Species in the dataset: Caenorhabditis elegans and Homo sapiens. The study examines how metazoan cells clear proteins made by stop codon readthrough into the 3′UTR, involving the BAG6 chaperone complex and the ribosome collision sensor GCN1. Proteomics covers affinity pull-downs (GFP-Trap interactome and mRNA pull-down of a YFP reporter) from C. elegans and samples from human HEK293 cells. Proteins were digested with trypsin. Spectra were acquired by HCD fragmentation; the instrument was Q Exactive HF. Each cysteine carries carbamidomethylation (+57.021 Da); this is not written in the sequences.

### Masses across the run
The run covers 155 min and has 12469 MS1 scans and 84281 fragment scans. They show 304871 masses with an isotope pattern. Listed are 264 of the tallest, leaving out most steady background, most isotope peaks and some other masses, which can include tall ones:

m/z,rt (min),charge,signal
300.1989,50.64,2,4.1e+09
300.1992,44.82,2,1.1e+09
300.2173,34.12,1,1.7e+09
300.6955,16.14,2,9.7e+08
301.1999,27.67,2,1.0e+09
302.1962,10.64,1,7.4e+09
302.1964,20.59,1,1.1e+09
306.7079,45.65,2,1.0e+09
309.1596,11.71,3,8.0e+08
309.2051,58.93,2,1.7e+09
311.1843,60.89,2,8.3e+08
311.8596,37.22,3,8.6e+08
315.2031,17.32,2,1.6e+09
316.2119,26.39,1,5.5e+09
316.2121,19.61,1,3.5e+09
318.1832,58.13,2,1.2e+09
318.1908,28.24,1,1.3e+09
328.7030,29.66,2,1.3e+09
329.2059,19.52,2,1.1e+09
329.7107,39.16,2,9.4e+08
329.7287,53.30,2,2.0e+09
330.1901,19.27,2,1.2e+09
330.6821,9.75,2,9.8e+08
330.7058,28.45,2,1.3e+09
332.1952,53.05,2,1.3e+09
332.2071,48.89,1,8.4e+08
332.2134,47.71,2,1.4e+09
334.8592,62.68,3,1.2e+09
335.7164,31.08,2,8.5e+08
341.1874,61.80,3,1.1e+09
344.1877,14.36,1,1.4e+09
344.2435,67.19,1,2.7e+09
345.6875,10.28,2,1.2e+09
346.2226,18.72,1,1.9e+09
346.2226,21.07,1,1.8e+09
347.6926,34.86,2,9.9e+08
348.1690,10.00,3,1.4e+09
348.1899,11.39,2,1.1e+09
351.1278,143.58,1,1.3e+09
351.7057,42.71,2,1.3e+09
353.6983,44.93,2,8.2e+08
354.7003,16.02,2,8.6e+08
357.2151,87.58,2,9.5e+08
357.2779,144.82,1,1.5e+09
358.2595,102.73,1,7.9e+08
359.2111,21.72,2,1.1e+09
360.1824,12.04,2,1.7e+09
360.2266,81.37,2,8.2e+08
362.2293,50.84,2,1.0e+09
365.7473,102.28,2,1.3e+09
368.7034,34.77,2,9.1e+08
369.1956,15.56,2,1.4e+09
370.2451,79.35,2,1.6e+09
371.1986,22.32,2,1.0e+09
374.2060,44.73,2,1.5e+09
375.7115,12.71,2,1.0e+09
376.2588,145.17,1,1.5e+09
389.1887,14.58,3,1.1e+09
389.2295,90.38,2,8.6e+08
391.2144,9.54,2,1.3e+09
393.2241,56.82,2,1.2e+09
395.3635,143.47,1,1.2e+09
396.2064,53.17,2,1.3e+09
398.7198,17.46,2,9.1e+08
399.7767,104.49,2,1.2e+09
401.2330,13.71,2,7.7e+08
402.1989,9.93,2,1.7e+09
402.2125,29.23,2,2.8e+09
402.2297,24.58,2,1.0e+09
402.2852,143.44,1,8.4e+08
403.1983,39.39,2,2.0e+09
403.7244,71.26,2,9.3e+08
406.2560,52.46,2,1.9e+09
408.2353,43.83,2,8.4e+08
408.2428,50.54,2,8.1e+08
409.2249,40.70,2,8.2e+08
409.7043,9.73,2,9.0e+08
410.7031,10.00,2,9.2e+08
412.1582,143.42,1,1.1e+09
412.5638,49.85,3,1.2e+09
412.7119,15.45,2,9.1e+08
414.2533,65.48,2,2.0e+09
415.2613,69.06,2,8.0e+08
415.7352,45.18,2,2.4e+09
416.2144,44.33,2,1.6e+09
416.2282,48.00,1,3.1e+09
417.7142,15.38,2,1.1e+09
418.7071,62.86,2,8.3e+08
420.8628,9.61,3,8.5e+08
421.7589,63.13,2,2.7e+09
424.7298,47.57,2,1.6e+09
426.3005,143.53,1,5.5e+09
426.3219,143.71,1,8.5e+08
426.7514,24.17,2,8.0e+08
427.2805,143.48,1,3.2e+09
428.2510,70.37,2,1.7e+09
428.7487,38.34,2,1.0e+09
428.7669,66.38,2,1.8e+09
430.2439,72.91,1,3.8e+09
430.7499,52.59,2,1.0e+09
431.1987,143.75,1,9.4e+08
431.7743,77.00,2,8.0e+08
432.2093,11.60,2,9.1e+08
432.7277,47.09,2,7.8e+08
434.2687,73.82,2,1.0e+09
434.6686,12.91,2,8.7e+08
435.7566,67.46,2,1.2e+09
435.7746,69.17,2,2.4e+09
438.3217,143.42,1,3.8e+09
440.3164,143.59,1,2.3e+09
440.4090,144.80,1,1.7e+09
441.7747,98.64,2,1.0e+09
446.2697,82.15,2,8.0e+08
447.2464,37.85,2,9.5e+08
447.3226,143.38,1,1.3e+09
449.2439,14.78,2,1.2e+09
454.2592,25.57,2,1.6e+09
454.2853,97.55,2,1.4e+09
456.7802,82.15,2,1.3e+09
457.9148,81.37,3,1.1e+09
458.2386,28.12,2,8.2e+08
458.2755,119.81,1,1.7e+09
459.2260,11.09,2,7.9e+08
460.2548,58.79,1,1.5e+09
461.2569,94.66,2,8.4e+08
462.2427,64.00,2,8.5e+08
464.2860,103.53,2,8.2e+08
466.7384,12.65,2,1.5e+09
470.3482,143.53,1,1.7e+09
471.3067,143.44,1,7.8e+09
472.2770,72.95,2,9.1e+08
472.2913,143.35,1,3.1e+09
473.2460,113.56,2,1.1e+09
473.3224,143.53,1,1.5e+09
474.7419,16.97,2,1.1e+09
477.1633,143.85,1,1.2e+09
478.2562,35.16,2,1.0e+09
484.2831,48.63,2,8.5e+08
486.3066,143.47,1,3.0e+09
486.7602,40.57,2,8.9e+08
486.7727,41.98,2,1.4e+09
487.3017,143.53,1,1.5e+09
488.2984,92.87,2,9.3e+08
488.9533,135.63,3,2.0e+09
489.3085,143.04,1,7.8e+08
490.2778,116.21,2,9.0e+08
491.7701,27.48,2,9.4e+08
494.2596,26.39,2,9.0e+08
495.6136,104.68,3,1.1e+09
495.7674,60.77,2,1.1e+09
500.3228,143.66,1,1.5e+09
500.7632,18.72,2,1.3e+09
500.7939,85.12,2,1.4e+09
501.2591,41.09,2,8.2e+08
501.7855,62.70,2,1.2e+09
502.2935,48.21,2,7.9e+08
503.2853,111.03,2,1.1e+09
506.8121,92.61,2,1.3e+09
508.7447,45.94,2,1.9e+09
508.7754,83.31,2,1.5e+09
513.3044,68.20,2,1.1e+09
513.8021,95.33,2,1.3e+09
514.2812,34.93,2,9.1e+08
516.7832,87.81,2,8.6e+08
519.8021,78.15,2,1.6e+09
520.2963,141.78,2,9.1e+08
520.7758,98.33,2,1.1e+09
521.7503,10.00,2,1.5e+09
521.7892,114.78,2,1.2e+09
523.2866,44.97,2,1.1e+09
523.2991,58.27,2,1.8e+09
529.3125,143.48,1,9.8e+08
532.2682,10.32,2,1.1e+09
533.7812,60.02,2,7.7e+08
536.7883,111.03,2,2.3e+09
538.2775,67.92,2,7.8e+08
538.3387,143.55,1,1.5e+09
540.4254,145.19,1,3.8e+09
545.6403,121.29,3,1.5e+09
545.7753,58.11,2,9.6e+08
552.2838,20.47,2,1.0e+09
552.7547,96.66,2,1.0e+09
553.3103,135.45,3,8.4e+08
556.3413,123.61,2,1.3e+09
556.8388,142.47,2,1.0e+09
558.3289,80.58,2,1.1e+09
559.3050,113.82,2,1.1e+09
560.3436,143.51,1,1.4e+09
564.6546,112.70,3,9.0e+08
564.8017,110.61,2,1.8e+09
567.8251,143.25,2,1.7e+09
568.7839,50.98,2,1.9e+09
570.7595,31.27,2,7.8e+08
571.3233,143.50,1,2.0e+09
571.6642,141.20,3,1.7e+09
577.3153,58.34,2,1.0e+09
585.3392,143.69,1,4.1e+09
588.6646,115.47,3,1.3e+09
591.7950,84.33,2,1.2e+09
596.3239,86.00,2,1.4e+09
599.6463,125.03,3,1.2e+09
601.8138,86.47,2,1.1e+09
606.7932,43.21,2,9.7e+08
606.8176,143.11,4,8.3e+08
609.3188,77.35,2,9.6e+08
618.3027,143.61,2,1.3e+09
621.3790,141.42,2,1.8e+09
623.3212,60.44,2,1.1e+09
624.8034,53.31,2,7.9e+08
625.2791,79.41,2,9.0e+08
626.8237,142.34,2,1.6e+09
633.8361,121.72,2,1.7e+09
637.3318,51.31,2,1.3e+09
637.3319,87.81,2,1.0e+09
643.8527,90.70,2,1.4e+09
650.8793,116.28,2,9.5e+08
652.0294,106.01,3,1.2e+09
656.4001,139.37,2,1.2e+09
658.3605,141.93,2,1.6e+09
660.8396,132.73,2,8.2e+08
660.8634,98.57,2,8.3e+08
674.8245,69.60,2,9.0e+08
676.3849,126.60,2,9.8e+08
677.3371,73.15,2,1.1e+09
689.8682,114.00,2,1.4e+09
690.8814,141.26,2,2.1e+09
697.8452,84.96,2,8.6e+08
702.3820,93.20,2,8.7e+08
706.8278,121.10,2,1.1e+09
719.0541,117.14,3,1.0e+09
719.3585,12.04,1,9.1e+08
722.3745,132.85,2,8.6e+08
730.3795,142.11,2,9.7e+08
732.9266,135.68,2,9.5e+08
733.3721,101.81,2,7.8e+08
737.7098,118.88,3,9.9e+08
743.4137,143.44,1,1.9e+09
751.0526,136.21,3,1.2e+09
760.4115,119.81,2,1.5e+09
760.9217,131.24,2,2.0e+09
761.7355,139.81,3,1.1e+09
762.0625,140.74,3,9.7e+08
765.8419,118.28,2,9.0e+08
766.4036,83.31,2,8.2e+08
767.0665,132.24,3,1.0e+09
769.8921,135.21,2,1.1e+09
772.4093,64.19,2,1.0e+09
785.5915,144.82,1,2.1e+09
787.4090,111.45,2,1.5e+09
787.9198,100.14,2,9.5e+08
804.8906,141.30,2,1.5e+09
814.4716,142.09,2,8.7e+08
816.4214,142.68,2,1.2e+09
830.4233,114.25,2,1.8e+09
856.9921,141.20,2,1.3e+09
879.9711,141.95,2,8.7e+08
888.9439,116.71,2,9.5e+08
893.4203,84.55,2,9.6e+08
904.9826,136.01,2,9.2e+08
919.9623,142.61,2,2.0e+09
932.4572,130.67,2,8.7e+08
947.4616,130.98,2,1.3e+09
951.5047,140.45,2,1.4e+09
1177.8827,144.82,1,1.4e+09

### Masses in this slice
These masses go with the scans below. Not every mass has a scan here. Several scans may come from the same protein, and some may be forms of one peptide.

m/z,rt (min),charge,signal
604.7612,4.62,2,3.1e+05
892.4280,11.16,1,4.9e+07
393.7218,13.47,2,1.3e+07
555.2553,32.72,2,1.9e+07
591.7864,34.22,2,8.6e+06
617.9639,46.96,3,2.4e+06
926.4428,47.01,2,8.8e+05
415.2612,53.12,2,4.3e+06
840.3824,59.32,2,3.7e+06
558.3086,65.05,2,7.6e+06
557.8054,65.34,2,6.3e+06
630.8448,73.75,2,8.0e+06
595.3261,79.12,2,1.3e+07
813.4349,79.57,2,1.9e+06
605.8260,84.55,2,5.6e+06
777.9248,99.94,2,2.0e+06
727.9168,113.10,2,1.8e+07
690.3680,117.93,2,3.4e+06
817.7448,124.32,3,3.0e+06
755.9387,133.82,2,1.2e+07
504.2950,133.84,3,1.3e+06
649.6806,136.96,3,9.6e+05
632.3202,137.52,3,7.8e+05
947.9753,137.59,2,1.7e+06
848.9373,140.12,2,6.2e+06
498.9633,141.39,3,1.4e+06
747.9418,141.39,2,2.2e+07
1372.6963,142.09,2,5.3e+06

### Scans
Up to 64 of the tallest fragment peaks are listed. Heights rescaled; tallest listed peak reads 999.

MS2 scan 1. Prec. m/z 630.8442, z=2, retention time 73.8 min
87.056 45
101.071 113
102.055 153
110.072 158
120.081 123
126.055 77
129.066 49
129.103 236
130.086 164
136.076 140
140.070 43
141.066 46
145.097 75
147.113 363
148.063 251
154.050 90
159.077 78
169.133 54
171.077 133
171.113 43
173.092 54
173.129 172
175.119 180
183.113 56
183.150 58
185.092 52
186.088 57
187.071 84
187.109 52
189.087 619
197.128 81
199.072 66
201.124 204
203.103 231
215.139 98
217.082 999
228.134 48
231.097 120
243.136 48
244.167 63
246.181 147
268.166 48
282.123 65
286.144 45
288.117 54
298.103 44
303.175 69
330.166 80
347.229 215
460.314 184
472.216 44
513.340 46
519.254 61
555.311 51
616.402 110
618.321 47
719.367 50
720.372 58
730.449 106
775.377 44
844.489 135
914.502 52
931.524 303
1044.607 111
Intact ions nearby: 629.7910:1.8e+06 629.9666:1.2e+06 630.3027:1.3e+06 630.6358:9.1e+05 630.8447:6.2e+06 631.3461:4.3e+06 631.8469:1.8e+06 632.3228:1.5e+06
Interpretation: SELSNNGVLTVK, almost certain, 99%
Annotated peaks:
immonium N: 87.056
immonium E: 102.055
y1-H2O+: 129.103
y1-NH3+: 130.086
y1+: 147.113
int LS-CO: 173.129
int LS-H2O: 183.113
a2+: 189.087
int LT-H2O: 197.128
b2-H2O+: 199.072
int LS: 201.124
int LT: 215.139
b2+: 217.082
int EL: 243.136
y2+: 246.181
b3+: 330.166
y3+: 347.229
y4+: 460.314
y6+: 616.402
y7+: 730.449
y8+: 844.489
y9-NH3+: 914.502
y9+: 931.524
y10+: 1044.607

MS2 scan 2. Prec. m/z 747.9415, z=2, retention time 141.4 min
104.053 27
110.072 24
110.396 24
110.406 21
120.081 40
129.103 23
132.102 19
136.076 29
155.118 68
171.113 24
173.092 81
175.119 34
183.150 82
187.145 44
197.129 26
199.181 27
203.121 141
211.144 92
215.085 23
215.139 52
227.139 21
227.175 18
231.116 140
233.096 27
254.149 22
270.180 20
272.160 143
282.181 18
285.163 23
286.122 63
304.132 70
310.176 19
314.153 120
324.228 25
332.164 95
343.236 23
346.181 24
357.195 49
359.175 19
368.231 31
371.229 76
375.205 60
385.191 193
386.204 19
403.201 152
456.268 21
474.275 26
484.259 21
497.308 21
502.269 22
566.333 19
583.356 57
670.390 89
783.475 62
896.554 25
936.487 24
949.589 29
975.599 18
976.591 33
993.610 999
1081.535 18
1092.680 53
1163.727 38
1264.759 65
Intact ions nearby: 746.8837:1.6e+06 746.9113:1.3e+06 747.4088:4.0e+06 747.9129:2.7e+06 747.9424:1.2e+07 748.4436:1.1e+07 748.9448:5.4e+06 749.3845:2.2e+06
Interpretation: VMTAVPLLSPTPLR, almost certain, 99%
Annotated peaks:
immonium M: 104.053
int AV: 171.113
int TA: 173.092
y1+: 175.119
int PL-CO: 183.150
int VP: 197.129
int LL-CO: 199.181
a2+: 203.121
int PL: 211.144
int MT-H2O: 215.085
int LL: 227.175
b2+: 231.116
int MT: 233.096
int TAV-H2O: 254.149
int TAV: 272.160
int MTA-H2O: 286.122
int MTA: 304.132
b3-H2O+: 314.153
int PLL: 324.228
b3+: 332.164
y3-NH3+: 368.231
a4+: 375.205
b4-H2O+: 385.191
b4+: 403.201
a5+: 474.275
b5-H2O+: 484.259
y9++: 497.308
b5+: 502.269
y5-NH3+: 566.333
y5+: 583.356
y6+: 670.390
y7+: 783.475
y8+: 896.554
y9-H2O+: 975.599
y9-NH3+: 976.591
y9+: 993.610
y10+: 1092.680
y12+: 1264.759

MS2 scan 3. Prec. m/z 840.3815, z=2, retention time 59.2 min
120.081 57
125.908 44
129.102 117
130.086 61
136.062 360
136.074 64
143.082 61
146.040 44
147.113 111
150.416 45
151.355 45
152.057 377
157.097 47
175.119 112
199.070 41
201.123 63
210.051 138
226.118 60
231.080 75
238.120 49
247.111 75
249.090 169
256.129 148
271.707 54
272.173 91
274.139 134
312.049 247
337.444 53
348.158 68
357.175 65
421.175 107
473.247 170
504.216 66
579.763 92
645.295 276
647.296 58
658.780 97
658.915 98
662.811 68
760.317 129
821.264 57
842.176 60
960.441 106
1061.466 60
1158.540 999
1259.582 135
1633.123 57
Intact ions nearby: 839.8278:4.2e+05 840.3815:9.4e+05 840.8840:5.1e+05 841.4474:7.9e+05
Interpretation: SSVM[+15.9949]TPTSLDGDNSPR, almost certain, 99%
Annotated peaks:
y1+: 175.119
int SL: 201.123
int M[+15.9949]T-H2O: 231.080
int VM[+15.9949]: 247.111
int M[+15.9949]T: 249.090
b3-H2O+: 256.129
y2+: 272.173
b3+: 274.139
int VM[+15.9949]T: 348.158
b4-CH4SO+: 357.175
b4+: 421.175
y4+: 473.247
b5-H2O+: 504.216
y11++: 579.763
y6+: 645.295
y7+: 760.317
y9+: 960.441
y10+: 1061.466
y11+: 1158.540
y12+: 1259.582

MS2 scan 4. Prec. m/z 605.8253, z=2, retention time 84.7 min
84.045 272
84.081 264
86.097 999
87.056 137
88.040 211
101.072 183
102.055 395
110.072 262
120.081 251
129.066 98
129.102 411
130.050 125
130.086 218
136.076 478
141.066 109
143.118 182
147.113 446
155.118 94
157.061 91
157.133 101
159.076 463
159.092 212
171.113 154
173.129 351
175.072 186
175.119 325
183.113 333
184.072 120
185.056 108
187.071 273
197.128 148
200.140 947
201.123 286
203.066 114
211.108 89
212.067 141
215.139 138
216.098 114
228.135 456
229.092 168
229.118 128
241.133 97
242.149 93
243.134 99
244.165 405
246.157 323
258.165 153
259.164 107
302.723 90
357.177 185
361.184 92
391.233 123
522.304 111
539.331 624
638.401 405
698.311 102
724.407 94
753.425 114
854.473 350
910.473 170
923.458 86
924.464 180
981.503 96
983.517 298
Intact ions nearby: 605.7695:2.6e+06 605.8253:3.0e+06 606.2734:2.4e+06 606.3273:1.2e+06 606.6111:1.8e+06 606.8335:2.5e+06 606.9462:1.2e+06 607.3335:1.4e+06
Interpretation: NLETDVPPGIR, almost certain, 99%
Annotated peaks:
immonium E-H2O: 84.045
immonium L/I: 86.097
a1+: 87.056
immonium D: 88.040
immonium E: 102.055
y1+: 175.119
a2+: 200.140
b2-NH3+: 211.108
b2+: 228.135
b3+: 357.177
y5-NH3+: 522.304
y5+: 539.331
y6+: 638.401
y7+: 753.425
y8+: 854.473
y9+: 983.517

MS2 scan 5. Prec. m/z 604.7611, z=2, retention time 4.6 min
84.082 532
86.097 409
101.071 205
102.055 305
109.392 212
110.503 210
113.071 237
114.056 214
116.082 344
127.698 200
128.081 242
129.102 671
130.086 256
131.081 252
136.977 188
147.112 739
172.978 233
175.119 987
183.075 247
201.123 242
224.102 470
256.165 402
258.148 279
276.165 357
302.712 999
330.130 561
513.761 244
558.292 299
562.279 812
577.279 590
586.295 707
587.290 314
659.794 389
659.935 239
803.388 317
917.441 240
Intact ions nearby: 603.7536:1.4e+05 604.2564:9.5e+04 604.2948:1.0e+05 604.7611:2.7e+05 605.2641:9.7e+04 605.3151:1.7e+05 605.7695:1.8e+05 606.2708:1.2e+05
Interpretation: none found

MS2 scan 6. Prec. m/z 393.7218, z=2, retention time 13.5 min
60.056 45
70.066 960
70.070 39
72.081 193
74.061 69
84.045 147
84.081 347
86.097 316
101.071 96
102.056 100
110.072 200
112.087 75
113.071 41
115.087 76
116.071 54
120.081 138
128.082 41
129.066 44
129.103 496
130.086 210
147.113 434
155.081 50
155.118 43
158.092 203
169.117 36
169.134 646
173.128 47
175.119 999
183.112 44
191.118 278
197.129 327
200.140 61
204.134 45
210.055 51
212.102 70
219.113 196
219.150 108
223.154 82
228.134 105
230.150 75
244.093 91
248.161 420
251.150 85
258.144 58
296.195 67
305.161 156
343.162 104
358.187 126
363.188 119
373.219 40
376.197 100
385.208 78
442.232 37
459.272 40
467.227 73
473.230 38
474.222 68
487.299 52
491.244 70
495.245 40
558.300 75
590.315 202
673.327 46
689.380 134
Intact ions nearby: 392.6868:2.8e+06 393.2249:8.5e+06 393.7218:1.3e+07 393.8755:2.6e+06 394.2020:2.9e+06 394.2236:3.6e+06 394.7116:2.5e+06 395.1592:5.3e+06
Interpretation: PVVQDTK, almost certain, 99%
Annotated peaks:
immonium P: 70.066
immonium V: 72.081
immonium T: 74.061
immonium Q-NH3: 84.045
immonium K-NH3: 84.081
immonium Q: 101.071
y1-H2O+: 129.103
y1-NH3+: 130.086
y1+: 147.113
a2+: 169.134
b2+: 197.129
int VQ-CO: 200.140
int VQ: 228.134
y2-H2O+: 230.150
int QD: 244.093
y2+: 248.161
b3+: 296.195
int VQD: 343.162
y3+: 363.188
p-NH3++: 385.208
int VVQD: 442.232
y4-NH3+: 474.222
y4+: 491.244
y5+: 590.315
y6+: 689.380

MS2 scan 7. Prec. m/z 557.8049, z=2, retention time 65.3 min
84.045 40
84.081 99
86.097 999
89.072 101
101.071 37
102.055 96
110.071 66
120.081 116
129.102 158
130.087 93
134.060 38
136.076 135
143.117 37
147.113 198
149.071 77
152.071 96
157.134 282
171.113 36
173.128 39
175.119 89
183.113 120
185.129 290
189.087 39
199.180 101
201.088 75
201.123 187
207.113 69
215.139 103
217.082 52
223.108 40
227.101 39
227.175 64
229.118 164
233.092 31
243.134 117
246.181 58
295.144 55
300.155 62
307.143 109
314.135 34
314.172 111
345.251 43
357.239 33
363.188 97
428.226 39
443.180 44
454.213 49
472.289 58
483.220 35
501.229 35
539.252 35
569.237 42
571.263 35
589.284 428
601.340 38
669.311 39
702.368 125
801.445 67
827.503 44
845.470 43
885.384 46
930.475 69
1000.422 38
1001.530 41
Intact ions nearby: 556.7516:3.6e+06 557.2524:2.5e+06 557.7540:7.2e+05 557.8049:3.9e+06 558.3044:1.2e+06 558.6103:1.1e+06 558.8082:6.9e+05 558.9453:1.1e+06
Interpretation: LAEVLPESEK, almost certain, 99%
Annotated peaks:
immonium E-H2O: 84.045
immonium K-NH3: 84.081
immonium L/I: 86.097
immonium E: 102.055
y1-H2O+: 129.102
y1-NH3+: 130.087
y1+: 147.113
a2+: 157.134
b2+: 185.129
int ES-CO: 189.087
int AE: 201.088
int EV-CO: 201.123
int ES: 217.082
int PE: 227.101
int EV: 229.118
y5++: 295.144
int AEV: 300.155
int PES: 314.135
b3+: 314.172
y3+: 363.188
int PESE: 443.180
y5+: 589.284
y6+: 702.368
y8+: 930.475

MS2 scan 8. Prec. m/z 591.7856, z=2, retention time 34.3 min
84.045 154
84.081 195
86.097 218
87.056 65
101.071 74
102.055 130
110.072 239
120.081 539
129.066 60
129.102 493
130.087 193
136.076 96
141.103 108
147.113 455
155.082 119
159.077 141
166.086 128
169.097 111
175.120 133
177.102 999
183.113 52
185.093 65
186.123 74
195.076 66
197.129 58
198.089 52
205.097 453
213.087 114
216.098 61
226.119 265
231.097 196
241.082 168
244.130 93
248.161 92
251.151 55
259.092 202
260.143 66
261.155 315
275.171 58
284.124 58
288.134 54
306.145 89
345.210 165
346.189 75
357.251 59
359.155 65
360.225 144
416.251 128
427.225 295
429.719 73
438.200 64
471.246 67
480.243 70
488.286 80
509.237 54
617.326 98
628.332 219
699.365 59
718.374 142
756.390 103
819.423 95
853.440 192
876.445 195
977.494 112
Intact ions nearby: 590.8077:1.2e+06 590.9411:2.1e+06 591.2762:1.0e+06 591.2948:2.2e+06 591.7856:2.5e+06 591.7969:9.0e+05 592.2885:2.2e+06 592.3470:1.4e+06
Interpretation: EEAPGAPDAPTK, almost certain, 99%
Annotated peaks:
immonium E-H2O: 84.045
immonium K-NH3: 84.081
a1+: 102.055
y1-H2O+: 129.102
y1-NH3+: 130.087
y1+: 147.113
int APG: 226.119
a2+: 231.097
b2-H2O+: 241.082
y2+: 248.161
b2+: 259.092
int APD: 284.124
y3+: 345.210
y4+: 416.251
y9++: 427.225
int PGAPD: 438.200
int PGAPDA: 509.237
y6+: 628.332
y7+: 699.365
y8+: 756.390
y9+: 853.440

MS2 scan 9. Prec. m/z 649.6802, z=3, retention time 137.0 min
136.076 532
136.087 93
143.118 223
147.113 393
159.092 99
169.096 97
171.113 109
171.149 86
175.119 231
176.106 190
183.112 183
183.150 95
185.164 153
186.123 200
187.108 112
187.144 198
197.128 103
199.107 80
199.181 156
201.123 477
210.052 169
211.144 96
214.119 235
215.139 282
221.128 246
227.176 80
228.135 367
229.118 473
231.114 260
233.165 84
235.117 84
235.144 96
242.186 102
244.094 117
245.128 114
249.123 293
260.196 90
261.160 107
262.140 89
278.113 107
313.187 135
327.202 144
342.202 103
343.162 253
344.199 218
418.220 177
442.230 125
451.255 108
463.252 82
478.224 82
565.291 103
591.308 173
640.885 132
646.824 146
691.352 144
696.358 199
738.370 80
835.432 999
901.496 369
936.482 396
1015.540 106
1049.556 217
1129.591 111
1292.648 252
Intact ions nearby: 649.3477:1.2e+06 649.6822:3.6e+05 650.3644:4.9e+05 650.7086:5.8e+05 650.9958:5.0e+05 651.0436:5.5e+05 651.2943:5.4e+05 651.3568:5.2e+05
Interpretation: IDLNVVYNNPICRLDK with an M+1 precursor, almost certain, 99%
Annotated peaks:
immonium Y: 136.076
y1+: 147.113
a2+: 201.123
b2+: 229.118
y2+: 262.140
int NVV: 313.187
int LNV: 327.202
b3+: 342.202
int DLN: 343.162
int DLNV: 442.230
y7++: 451.255
y9++: 565.291
y10++: 646.824
y5+: 691.352
y11++: 696.358
y7+: 901.496
y8+: 1015.540
y9+: 1129.591
y10+: 1292.648

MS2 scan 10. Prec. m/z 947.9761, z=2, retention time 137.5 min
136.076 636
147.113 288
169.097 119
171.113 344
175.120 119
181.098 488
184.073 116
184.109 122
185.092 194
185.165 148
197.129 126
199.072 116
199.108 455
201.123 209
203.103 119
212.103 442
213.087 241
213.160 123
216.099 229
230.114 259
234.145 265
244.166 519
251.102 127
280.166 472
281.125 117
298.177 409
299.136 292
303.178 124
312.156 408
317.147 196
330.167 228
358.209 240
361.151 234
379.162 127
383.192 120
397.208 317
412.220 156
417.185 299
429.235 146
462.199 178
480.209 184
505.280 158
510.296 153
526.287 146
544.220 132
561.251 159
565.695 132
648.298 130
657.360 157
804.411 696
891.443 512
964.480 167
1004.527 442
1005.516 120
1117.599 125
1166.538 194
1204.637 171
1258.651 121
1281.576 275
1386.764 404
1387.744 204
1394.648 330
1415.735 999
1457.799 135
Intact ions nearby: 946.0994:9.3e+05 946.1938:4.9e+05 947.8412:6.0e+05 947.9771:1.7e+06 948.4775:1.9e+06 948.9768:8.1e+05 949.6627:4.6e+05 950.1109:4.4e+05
Interpretation: YSQTPNSLLSPAMFNPK, almost certain, 99%
Annotated peaks:
immonium Y: 136.076
y1+: 147.113
y2+: 244.166
b2+: 251.102
int LSP-H2O: 280.166
int PNS-H2O: 281.125
int LSP: 298.177
int PNS: 299.136
int SQT: 317.147
y3+: 358.209
b3-H2O+: 361.151
b3+: 379.162
int PNSL: 412.220
b4-H2O+: 462.199
b4+: 480.209
y4+: 505.280
int PAMFN: 561.251
y7+: 804.411
y8+: 891.443
y9+: 1004.527
y10+: 1117.599
y11+: 1204.637
y13+: 1415.735

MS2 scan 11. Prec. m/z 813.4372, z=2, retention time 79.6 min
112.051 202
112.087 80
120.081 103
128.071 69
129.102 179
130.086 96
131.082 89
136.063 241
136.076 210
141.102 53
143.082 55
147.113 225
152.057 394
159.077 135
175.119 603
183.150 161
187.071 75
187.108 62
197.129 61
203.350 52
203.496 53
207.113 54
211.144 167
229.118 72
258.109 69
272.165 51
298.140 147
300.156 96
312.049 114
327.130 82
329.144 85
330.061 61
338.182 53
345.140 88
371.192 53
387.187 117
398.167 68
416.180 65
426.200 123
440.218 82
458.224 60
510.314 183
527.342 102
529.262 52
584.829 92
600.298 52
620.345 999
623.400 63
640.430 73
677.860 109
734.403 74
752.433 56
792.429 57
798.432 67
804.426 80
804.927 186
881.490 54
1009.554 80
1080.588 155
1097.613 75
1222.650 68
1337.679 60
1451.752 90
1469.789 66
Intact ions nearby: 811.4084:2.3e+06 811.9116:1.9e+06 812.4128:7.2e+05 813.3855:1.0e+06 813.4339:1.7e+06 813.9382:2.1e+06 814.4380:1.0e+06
Interpretation: SAIDAAAQEELPVRR, almost certain, 99%
Annotated peaks:
immonium R-NH3: 112.087
a2+: 131.082
int AA: 143.082
b2+: 159.077
y1+: 175.119
int LP-CO: 183.150
int DA: 187.071
int PV: 197.129
int LP: 211.144
int ID: 229.118
int QE: 258.109
b3+: 272.165
int AID: 300.156
int AQE: 329.144
int AIDA: 371.192
b4+: 387.187
b5-H2O+: 440.218
b5+: 458.224
y4-NH3+: 510.314
y4+: 527.342
b6+: 529.262
y10++: 584.829
b7+: 600.298
y11++: 620.345
y5-NH3+: 623.400
y5+: 640.430
y12++: 677.860
y13++: 734.403
y6-NH3+: 752.433
p-H2O++: 804.426
p-NH3++: 804.927
y7-NH3+: 881.490
y8-NH3+: 1009.554
y9-NH3+: 1080.588
y9+: 1097.613
y11-NH3+: 1222.650
y12-NH3+: 1337.679
b14+: 1451.752

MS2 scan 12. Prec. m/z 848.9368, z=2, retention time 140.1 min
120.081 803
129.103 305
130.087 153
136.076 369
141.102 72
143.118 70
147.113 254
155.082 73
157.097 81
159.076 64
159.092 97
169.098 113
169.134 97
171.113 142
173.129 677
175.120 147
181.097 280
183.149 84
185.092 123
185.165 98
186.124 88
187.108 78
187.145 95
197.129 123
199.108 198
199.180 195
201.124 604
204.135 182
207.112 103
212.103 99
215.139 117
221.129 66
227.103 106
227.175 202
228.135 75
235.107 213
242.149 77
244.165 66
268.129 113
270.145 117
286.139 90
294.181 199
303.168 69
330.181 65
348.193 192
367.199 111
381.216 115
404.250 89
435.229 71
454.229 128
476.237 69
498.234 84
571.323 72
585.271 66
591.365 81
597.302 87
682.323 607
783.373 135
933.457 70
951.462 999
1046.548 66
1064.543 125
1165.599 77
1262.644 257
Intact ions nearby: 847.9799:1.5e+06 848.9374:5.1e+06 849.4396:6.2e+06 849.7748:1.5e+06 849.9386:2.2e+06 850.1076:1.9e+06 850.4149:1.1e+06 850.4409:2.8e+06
Interpretation: SIFSPTLPATPMSYGK, almost certain, 99%
Annotated peaks:
immonium F: 120.081
y1-H2O+: 129.103
y1-NH3+: 130.087
immonium Y: 136.076
int PA-CO: 141.102
y1+: 147.113
int SP-CO: 157.097
int PA: 169.098
int PT-CO: 171.113
a2+: 173.129
int PT-H2O: 181.097
int SP: 185.092
y2-H2O+: 186.124
y2-NH3+: 187.108
int TL-CO: 187.145
int TL-H2O: 197.129
int PT: 199.108
b2+: 201.124
y2+: 204.135
int FS-CO: 207.112
int TL: 215.139
int FS: 235.107
int SPT-H2O: 268.129
int PAT: 270.145
int SPT: 286.139
b3-H2O+: 330.181
b3+: 348.193
y3+: 367.199
b4+: 435.229
y4+: 454.229
y9++: 476.237
y5+: 585.271
y6+: 682.323
y7+: 783.373
y9-H2O+: 933.457
y9+: 951.462
y10+: 1064.543
y11+: 1165.599
y12+: 1262.644

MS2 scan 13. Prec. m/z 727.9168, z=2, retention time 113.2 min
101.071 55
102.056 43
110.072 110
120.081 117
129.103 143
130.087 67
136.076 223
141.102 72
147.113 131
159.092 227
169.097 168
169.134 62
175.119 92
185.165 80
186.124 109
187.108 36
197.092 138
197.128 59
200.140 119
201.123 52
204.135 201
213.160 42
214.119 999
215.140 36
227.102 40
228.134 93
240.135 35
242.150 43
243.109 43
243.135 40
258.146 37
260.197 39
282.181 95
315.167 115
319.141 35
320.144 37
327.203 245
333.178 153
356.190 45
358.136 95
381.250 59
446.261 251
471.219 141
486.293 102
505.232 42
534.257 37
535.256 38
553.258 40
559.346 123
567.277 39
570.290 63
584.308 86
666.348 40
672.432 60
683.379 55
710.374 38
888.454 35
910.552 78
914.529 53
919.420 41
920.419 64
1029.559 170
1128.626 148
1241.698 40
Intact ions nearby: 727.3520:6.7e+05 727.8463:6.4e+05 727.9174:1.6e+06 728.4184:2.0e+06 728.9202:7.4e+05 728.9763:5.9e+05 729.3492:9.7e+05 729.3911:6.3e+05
Interpretation: VNIVDNQLIIEGK, almost certain, 99%
Annotated peaks:
immonium Q: 101.071
immonium E: 102.056
y1-H2O+: 129.103
y1-NH3+: 130.087
y1+: 147.113
int IV-CO: 185.165
a2+: 186.124
y2-NH3+: 187.108
b2-NH3+: 197.092
int NI-CO: 200.140
y2+: 204.135
int IV: 213.160
b2+: 214.119
int IE-CO: 215.140
int NI: 228.134
int QL: 242.150
int NQ: 243.109
int IE: 243.135
y3-H2O+: 315.167
b3+: 327.203
y3+: 333.178
int DNQ: 358.136
y4+: 446.261
int DNQL: 471.219
y5+: 559.346
y6+: 672.432
y8+: 914.529
y9+: 1029.559
y10+: 1128.626

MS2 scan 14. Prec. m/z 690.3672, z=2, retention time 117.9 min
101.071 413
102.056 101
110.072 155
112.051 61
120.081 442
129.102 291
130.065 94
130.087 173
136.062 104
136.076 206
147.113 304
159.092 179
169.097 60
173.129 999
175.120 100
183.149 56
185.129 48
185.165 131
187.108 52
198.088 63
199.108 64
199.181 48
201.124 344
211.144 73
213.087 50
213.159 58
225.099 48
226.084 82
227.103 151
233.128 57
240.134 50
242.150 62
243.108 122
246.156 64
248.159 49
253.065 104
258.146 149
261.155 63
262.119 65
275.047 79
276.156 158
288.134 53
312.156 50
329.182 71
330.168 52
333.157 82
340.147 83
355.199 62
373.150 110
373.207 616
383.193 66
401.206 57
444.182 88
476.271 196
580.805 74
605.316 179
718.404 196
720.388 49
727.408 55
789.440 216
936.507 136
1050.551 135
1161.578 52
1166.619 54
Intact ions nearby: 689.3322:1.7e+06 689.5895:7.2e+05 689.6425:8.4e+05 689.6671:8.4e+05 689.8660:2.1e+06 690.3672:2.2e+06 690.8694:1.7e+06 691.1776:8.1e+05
Interpretation: SLQNFAIESIEK with an M+1 precursor, almost certain, 99%
Annotated peaks:
immonium Q: 101.071
immonium E: 102.056
immonium F: 120.081
y1-H2O+: 129.102
y1-NH3+: 130.087
y1+: 147.113
a2+: 173.129
int AI: 185.129
b2+: 201.124
int LQ: 242.150
int QN: 243.108
y2-H2O+: 258.146
int NF: 262.119
y2+: 276.156
b3-NH3+: 312.156
b3+: 329.182
int IES: 330.168
int NFA: 333.157
int AIES: 401.206
y4+: 476.271
y10-H2O++: 580.805
y5+: 605.316
y6+: 718.404
y7+: 789.440
y8+: 936.507
y9+: 1050.551
y10-NH3+: 1161.578

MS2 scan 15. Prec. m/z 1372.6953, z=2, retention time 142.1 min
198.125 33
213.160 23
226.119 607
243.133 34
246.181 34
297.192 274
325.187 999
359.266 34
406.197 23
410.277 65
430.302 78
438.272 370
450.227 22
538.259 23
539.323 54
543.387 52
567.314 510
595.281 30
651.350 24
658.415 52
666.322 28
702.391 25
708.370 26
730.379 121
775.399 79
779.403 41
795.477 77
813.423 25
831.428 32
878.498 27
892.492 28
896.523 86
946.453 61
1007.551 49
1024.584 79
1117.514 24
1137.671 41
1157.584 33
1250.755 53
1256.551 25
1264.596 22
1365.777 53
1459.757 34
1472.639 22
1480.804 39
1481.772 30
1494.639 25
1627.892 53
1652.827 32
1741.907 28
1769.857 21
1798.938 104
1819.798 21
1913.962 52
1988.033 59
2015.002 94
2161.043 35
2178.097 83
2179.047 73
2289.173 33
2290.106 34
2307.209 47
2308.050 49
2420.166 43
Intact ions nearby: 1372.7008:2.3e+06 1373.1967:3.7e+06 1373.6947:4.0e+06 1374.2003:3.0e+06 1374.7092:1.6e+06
Interpretation: not identified

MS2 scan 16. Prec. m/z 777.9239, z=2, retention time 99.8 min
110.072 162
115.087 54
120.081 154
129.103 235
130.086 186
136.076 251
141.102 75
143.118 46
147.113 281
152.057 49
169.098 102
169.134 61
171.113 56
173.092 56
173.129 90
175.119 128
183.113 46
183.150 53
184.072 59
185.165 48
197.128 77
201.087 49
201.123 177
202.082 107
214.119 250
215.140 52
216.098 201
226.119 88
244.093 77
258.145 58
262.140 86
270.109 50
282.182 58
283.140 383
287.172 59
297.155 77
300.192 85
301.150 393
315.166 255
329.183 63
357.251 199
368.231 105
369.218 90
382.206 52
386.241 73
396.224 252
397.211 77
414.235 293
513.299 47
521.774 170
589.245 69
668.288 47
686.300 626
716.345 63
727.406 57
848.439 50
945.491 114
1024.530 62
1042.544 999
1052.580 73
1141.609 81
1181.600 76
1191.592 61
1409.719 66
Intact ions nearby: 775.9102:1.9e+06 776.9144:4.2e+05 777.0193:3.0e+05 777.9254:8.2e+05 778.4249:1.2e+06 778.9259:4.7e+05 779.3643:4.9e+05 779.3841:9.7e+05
Interpretation: VNSLVPPSTSTDPLK, almost certain, 99%
Annotated peaks:
y1-H2O+: 129.103
y1-NH3+: 130.086
y1+: 147.113
int VP-CO: 169.134
int SL-CO: 173.129
int SL-H2O: 183.113
int NS-H2O: 184.072
int VP: 197.128
int SL: 201.123
int NS: 202.082
b2+: 214.119
int SLV-H2O: 282.182
b3-H2O+: 283.140
int NSL-H2O: 297.155
int SLV: 300.192
b3+: 301.150
int NSL: 315.166
y3+: 357.251
a4+: 386.241
b4-H2O+: 396.224
b4-NH3+: 397.211
b4+: 414.235
b5+: 513.299
y10++: 521.774
int PSTSTD: 589.245
y8+: 848.439
y9+: 945.491
y10-H2O+: 1024.530
y10+: 1042.544
y11+: 1141.609

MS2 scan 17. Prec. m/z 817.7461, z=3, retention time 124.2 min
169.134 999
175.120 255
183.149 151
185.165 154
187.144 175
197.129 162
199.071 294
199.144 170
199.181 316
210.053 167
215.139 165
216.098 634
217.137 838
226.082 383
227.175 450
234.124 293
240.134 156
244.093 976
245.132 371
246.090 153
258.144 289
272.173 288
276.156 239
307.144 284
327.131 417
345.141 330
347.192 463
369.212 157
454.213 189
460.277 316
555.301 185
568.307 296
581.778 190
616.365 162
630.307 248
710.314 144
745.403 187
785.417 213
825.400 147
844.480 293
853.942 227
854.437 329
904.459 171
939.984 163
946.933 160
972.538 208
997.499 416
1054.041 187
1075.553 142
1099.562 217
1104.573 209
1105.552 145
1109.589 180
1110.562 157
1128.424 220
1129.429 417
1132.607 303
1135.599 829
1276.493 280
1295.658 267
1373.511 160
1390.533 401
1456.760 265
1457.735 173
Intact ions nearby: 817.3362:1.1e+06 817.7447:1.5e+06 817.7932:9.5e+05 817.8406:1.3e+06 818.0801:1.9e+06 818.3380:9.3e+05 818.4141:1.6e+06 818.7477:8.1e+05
Interpretation: NETLDATHLAEFHQVEGVIAEK, almost certain, 99%
Annotated peaks:
a2+: 216.098
b2-H2O+: 226.082
b2+: 244.093
y2-H2O+: 258.144
y2+: 276.156
b3-H2O+: 327.131
b3+: 345.141
y3+: 347.192
y4+: 460.277
y10++: 555.301
y6+: 616.365
y7+: 745.403
y14++: 785.417
y8+: 844.480
y15++: 853.942
y15++ 13C: 854.437
y16++: 904.459
y17++: 939.984
b17++: 946.933
y9+: 972.538
y18++: 997.499
y19++: 1054.041
y20++: 1104.573
y10+: 1109.589
y13+: 1456.760

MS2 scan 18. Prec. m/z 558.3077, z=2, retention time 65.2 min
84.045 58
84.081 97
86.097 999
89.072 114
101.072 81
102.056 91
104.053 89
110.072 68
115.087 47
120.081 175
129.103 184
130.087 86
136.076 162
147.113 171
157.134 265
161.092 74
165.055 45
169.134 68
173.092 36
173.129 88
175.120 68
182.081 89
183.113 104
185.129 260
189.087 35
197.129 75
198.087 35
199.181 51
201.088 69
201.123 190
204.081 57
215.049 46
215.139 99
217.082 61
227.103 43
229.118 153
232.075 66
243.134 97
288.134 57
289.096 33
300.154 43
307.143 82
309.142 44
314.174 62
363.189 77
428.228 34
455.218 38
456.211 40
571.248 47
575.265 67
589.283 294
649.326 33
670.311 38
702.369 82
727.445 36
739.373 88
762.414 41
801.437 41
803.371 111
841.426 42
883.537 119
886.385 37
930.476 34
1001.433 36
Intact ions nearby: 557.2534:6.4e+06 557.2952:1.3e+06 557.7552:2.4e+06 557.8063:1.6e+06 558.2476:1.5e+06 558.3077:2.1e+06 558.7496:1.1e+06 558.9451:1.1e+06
Interpretation: LAEVLPESEK with an M+1 precursor, almost certain, 99%
Annotated peaks:
immonium E-H2O: 84.045
immonium K-NH3: 84.081
immonium L/I: 86.097
immonium E: 102.056
y1-H2O+: 129.103
y1-NH3+: 130.087
y1+: 147.113
a2+: 157.134
b2+: 185.129
int AEV: 300.154
b3+: 314.174
y3+: 363.189
y5+: 589.283
y6+: 702.369
y7+: 801.437
y8+: 930.476

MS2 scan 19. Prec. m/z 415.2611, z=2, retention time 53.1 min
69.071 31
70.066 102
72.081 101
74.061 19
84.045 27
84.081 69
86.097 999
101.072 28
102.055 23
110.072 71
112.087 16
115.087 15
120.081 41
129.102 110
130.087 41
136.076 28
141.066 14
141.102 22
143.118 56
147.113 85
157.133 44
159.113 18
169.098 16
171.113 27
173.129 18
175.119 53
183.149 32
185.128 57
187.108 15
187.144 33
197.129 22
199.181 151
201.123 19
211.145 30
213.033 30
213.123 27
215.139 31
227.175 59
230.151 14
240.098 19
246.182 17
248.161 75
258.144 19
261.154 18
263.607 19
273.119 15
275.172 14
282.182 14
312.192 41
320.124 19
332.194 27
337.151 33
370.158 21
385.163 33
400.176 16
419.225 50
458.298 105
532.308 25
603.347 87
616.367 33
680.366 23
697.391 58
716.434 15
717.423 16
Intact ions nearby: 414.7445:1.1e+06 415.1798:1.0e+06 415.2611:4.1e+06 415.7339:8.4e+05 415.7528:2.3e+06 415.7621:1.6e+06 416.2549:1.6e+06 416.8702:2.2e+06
Interpretation: LLALSGQK, almost certain, 99%
Annotated peaks:
immonium Q-NH3: 84.045
immonium K-NH3: 84.081
immonium L/I: 86.097
immonium Q: 101.072
y1-H2O+: 129.102
y1-NH3+: 130.087
y1+: 147.113
int LA-CO: 157.133
int LS-CO: 173.129
int LA: 185.128
a2+: 199.181
int LS: 201.123
b2+: 227.175
y2-NH3+: 258.144
int SGQ: 273.119
y2+: 275.172
y3+: 332.194
y4+: 419.225
y5+: 532.308
y6+: 603.347
y7+: 716.434

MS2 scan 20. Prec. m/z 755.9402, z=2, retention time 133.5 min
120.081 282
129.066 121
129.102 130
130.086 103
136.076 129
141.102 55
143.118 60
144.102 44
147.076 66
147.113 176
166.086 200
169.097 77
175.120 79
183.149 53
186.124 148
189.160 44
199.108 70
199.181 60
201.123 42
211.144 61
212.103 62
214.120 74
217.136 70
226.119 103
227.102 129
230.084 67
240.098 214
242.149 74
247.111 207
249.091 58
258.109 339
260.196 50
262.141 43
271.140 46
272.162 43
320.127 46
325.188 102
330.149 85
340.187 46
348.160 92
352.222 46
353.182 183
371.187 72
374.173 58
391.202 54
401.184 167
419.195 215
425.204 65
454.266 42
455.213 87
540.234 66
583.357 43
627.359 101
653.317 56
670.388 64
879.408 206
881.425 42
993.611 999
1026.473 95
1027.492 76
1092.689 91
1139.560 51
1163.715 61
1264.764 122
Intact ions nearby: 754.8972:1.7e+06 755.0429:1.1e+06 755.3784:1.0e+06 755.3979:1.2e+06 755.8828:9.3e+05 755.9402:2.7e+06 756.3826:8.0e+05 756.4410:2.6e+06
Against scan 2, this peptide measures about 16.00 Da heavier. Shared peaks include scan 2's y1+, y5+, y6+, y9+, y10+ and y12+. Shifted by that mass: scan 2's b2+ to 247.111, b3+ to 348.160, b4+ to 419.195.
Interpretation: VM[+15.9949]TAVPLLSPTPLR, almost certain, 99%
Annotated peaks:
y1+: 175.120
b2+: 247.111
int TAV: 272.162
int M[+15.9949]TA: 320.127
b3-H2O+: 330.149
b3+: 348.160
a4+: 391.202
b4-H2O+: 401.184
b4+: 419.195
b5-CH4SO+: 454.266
y5+: 583.357
y6+: 670.388
y9+: 993.611
y10+: 1092.689
y11+: 1163.715
y12+: 1264.764

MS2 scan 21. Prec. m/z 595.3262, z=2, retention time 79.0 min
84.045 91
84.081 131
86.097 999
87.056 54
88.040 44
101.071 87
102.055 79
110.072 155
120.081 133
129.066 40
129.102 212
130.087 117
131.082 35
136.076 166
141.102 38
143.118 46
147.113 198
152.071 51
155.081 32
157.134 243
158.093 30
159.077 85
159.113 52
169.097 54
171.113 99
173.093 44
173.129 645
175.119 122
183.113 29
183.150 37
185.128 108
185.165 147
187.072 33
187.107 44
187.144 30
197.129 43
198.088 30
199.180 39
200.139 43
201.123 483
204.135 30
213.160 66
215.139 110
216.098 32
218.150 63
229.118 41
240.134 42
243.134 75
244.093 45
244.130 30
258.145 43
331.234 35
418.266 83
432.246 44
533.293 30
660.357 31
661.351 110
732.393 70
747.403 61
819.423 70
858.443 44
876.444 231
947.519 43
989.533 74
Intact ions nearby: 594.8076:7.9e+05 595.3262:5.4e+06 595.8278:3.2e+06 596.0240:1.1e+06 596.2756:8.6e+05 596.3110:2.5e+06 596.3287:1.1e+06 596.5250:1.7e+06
Interpretation: SLIGSAGADSLAK, almost certain, 99%
Annotated peaks:
immonium K-NH3: 84.081
immonium L/I: 86.097
immonium D: 88.040
int AG-CO: 101.071
int AG: 129.066
y1-H2O+: 129.102
y1-NH3+: 130.087
int SA-CO: 131.082
int IG-CO: 143.118
y1+: 147.113
int LA-CO: 157.134
int SA: 159.077
int IG: 171.113
a2+: 173.129
b2-H2O+: 183.113
int LA: 185.128
int AD: 187.072
int GSA-H2O: 198.088
y2-H2O+: 200.139
b2+: 201.123
int GSA: 216.098
y2+: 218.150
int IGS-H2O: 240.134
int GAD: 244.093
int IGS: 258.145
y3+: 331.234
y4+: 418.266
y5+: 533.293
y7+: 661.351
y8+: 732.393
y9+: 819.423
y10+: 876.444
y11+: 989.533

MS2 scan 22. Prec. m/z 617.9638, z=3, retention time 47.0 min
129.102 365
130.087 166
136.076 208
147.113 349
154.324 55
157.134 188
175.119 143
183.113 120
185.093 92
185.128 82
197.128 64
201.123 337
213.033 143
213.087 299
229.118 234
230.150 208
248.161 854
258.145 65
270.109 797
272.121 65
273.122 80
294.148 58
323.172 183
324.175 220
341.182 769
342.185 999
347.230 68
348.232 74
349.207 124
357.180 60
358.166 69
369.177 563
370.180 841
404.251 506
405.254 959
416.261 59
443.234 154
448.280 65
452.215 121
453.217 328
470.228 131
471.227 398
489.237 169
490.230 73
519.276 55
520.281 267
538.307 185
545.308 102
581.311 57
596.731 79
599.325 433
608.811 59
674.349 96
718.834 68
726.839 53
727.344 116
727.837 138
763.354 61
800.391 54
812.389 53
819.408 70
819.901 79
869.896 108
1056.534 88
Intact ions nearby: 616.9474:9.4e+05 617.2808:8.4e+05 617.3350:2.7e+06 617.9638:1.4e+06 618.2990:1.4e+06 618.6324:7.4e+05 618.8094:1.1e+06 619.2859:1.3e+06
Interpretation: LDDSEHVHDADAVVTTK, highly likely, 90%
Annotated peaks:
y1-H2O+: 129.102
y1-NH3+: 130.087
y1+: 147.113
a2+: 201.123
b2+: 229.118
y2-H2O+: 230.150
y2+: 248.161
y3+: 349.207
y4+: 448.280
y15++: 812.389
y16++: 869.896
y10+: 1056.534

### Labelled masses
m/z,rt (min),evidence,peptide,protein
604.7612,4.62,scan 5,unlabelled,-
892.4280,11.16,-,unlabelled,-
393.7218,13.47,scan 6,PVVQDTK,Uncharacterized protein (O01800)
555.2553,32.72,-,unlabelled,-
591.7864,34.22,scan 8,EEAPGAPDAPTK,Uncharacterized protein (O01800)
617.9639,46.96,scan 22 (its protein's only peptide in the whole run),LDDSEHVHDADAVVTTK,rnf-121 (rests on one peptide)
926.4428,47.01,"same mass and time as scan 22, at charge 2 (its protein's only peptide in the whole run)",LDDSEHVHDADAVVTTK,rnf-121 (rests on one peptide)
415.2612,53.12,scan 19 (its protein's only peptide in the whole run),LLALSGQK,C02D5.2 (rests on one peptide)
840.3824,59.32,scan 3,SSVM[+15.9949]TPTSLDGDNSPR,gld-1
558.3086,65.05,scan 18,LAEVLPESEK with an M+1 precursor,Uncharacterized protein (O01800)
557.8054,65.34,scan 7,LAEVLPESEK,Uncharacterized protein (O01800)
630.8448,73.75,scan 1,SELSNNGVLTVK,hsp-17
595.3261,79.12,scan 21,SLIGSAGADSLAK,cash-1
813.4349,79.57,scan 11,SAIDAAAQEELPVRR,cash-1
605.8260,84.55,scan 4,NLETDVPPGIR,cash-1
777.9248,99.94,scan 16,VNSLVPPSTSTDPLK,Uncharacterized protein (O01800)
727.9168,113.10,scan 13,VNIVDNQLIIEGK,hsp-17
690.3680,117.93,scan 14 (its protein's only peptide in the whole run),SLQNFAIESIEK with an M+1 precursor,C27D8.2 (rests on one peptide)
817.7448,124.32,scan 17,NETLDATHLAEFHQVEGVIAEK,fars-1
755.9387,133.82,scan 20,VM[+15.9949]TAVPLLSPTPLR,gld-1
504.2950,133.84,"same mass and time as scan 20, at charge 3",VM[+15.9949]TAVPLLSPTPLR,gld-1
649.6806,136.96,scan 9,IDLNVVYNNPICRLDK with an M+1 precursor,fars-1
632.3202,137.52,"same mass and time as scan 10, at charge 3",YSQTPNSLLSPAMFNPK,gld-1
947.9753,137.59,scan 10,YSQTPNSLLSPAMFNPK,gld-1
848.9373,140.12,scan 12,SIFSPTLPATPMSYGK,gld-1
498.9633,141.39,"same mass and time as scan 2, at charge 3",VMTAVPLLSPTPLR,gld-1
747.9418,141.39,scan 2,VMTAVPLLSPTPLR,gld-1
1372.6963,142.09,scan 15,unlabelled,-

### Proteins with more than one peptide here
- Scans 1 and 13: 2 peptides of SHSP domain-containing protein (hsp-17, Q20660). These scans cover residues 73-85 and 117-128 of its 149 residues.
- Scans 2, 3, 10, 12 and 20: 4 peptides of Female germline-specific tumor suppressor gld-1 (gld-1, Q17339). These scans cover residues 26-41, 91-107, 110-125 and 338-351 of its 463 residues.
- Scans 4, 11 and 21: 3 peptides of Striatin N-terminal domain-containing protein (cash-1, A0A486WY88). These scans cover residues 279-304 and 662-674 of its 681 residues.
- Scans 6, 7, 8, 16 and 18: 4 peptides of Uncharacterized protein (CELE_F53G12.8, O01800). These scans cover residues 58-72, 81-92 and 99-115 of its 177 residues.
- Scans 9 and 17: 2 peptides of phenylalanine--tRNA ligase (fars-1, Q9GYS8). These scans cover residues 414-435 and 537-552 of its 552 residues.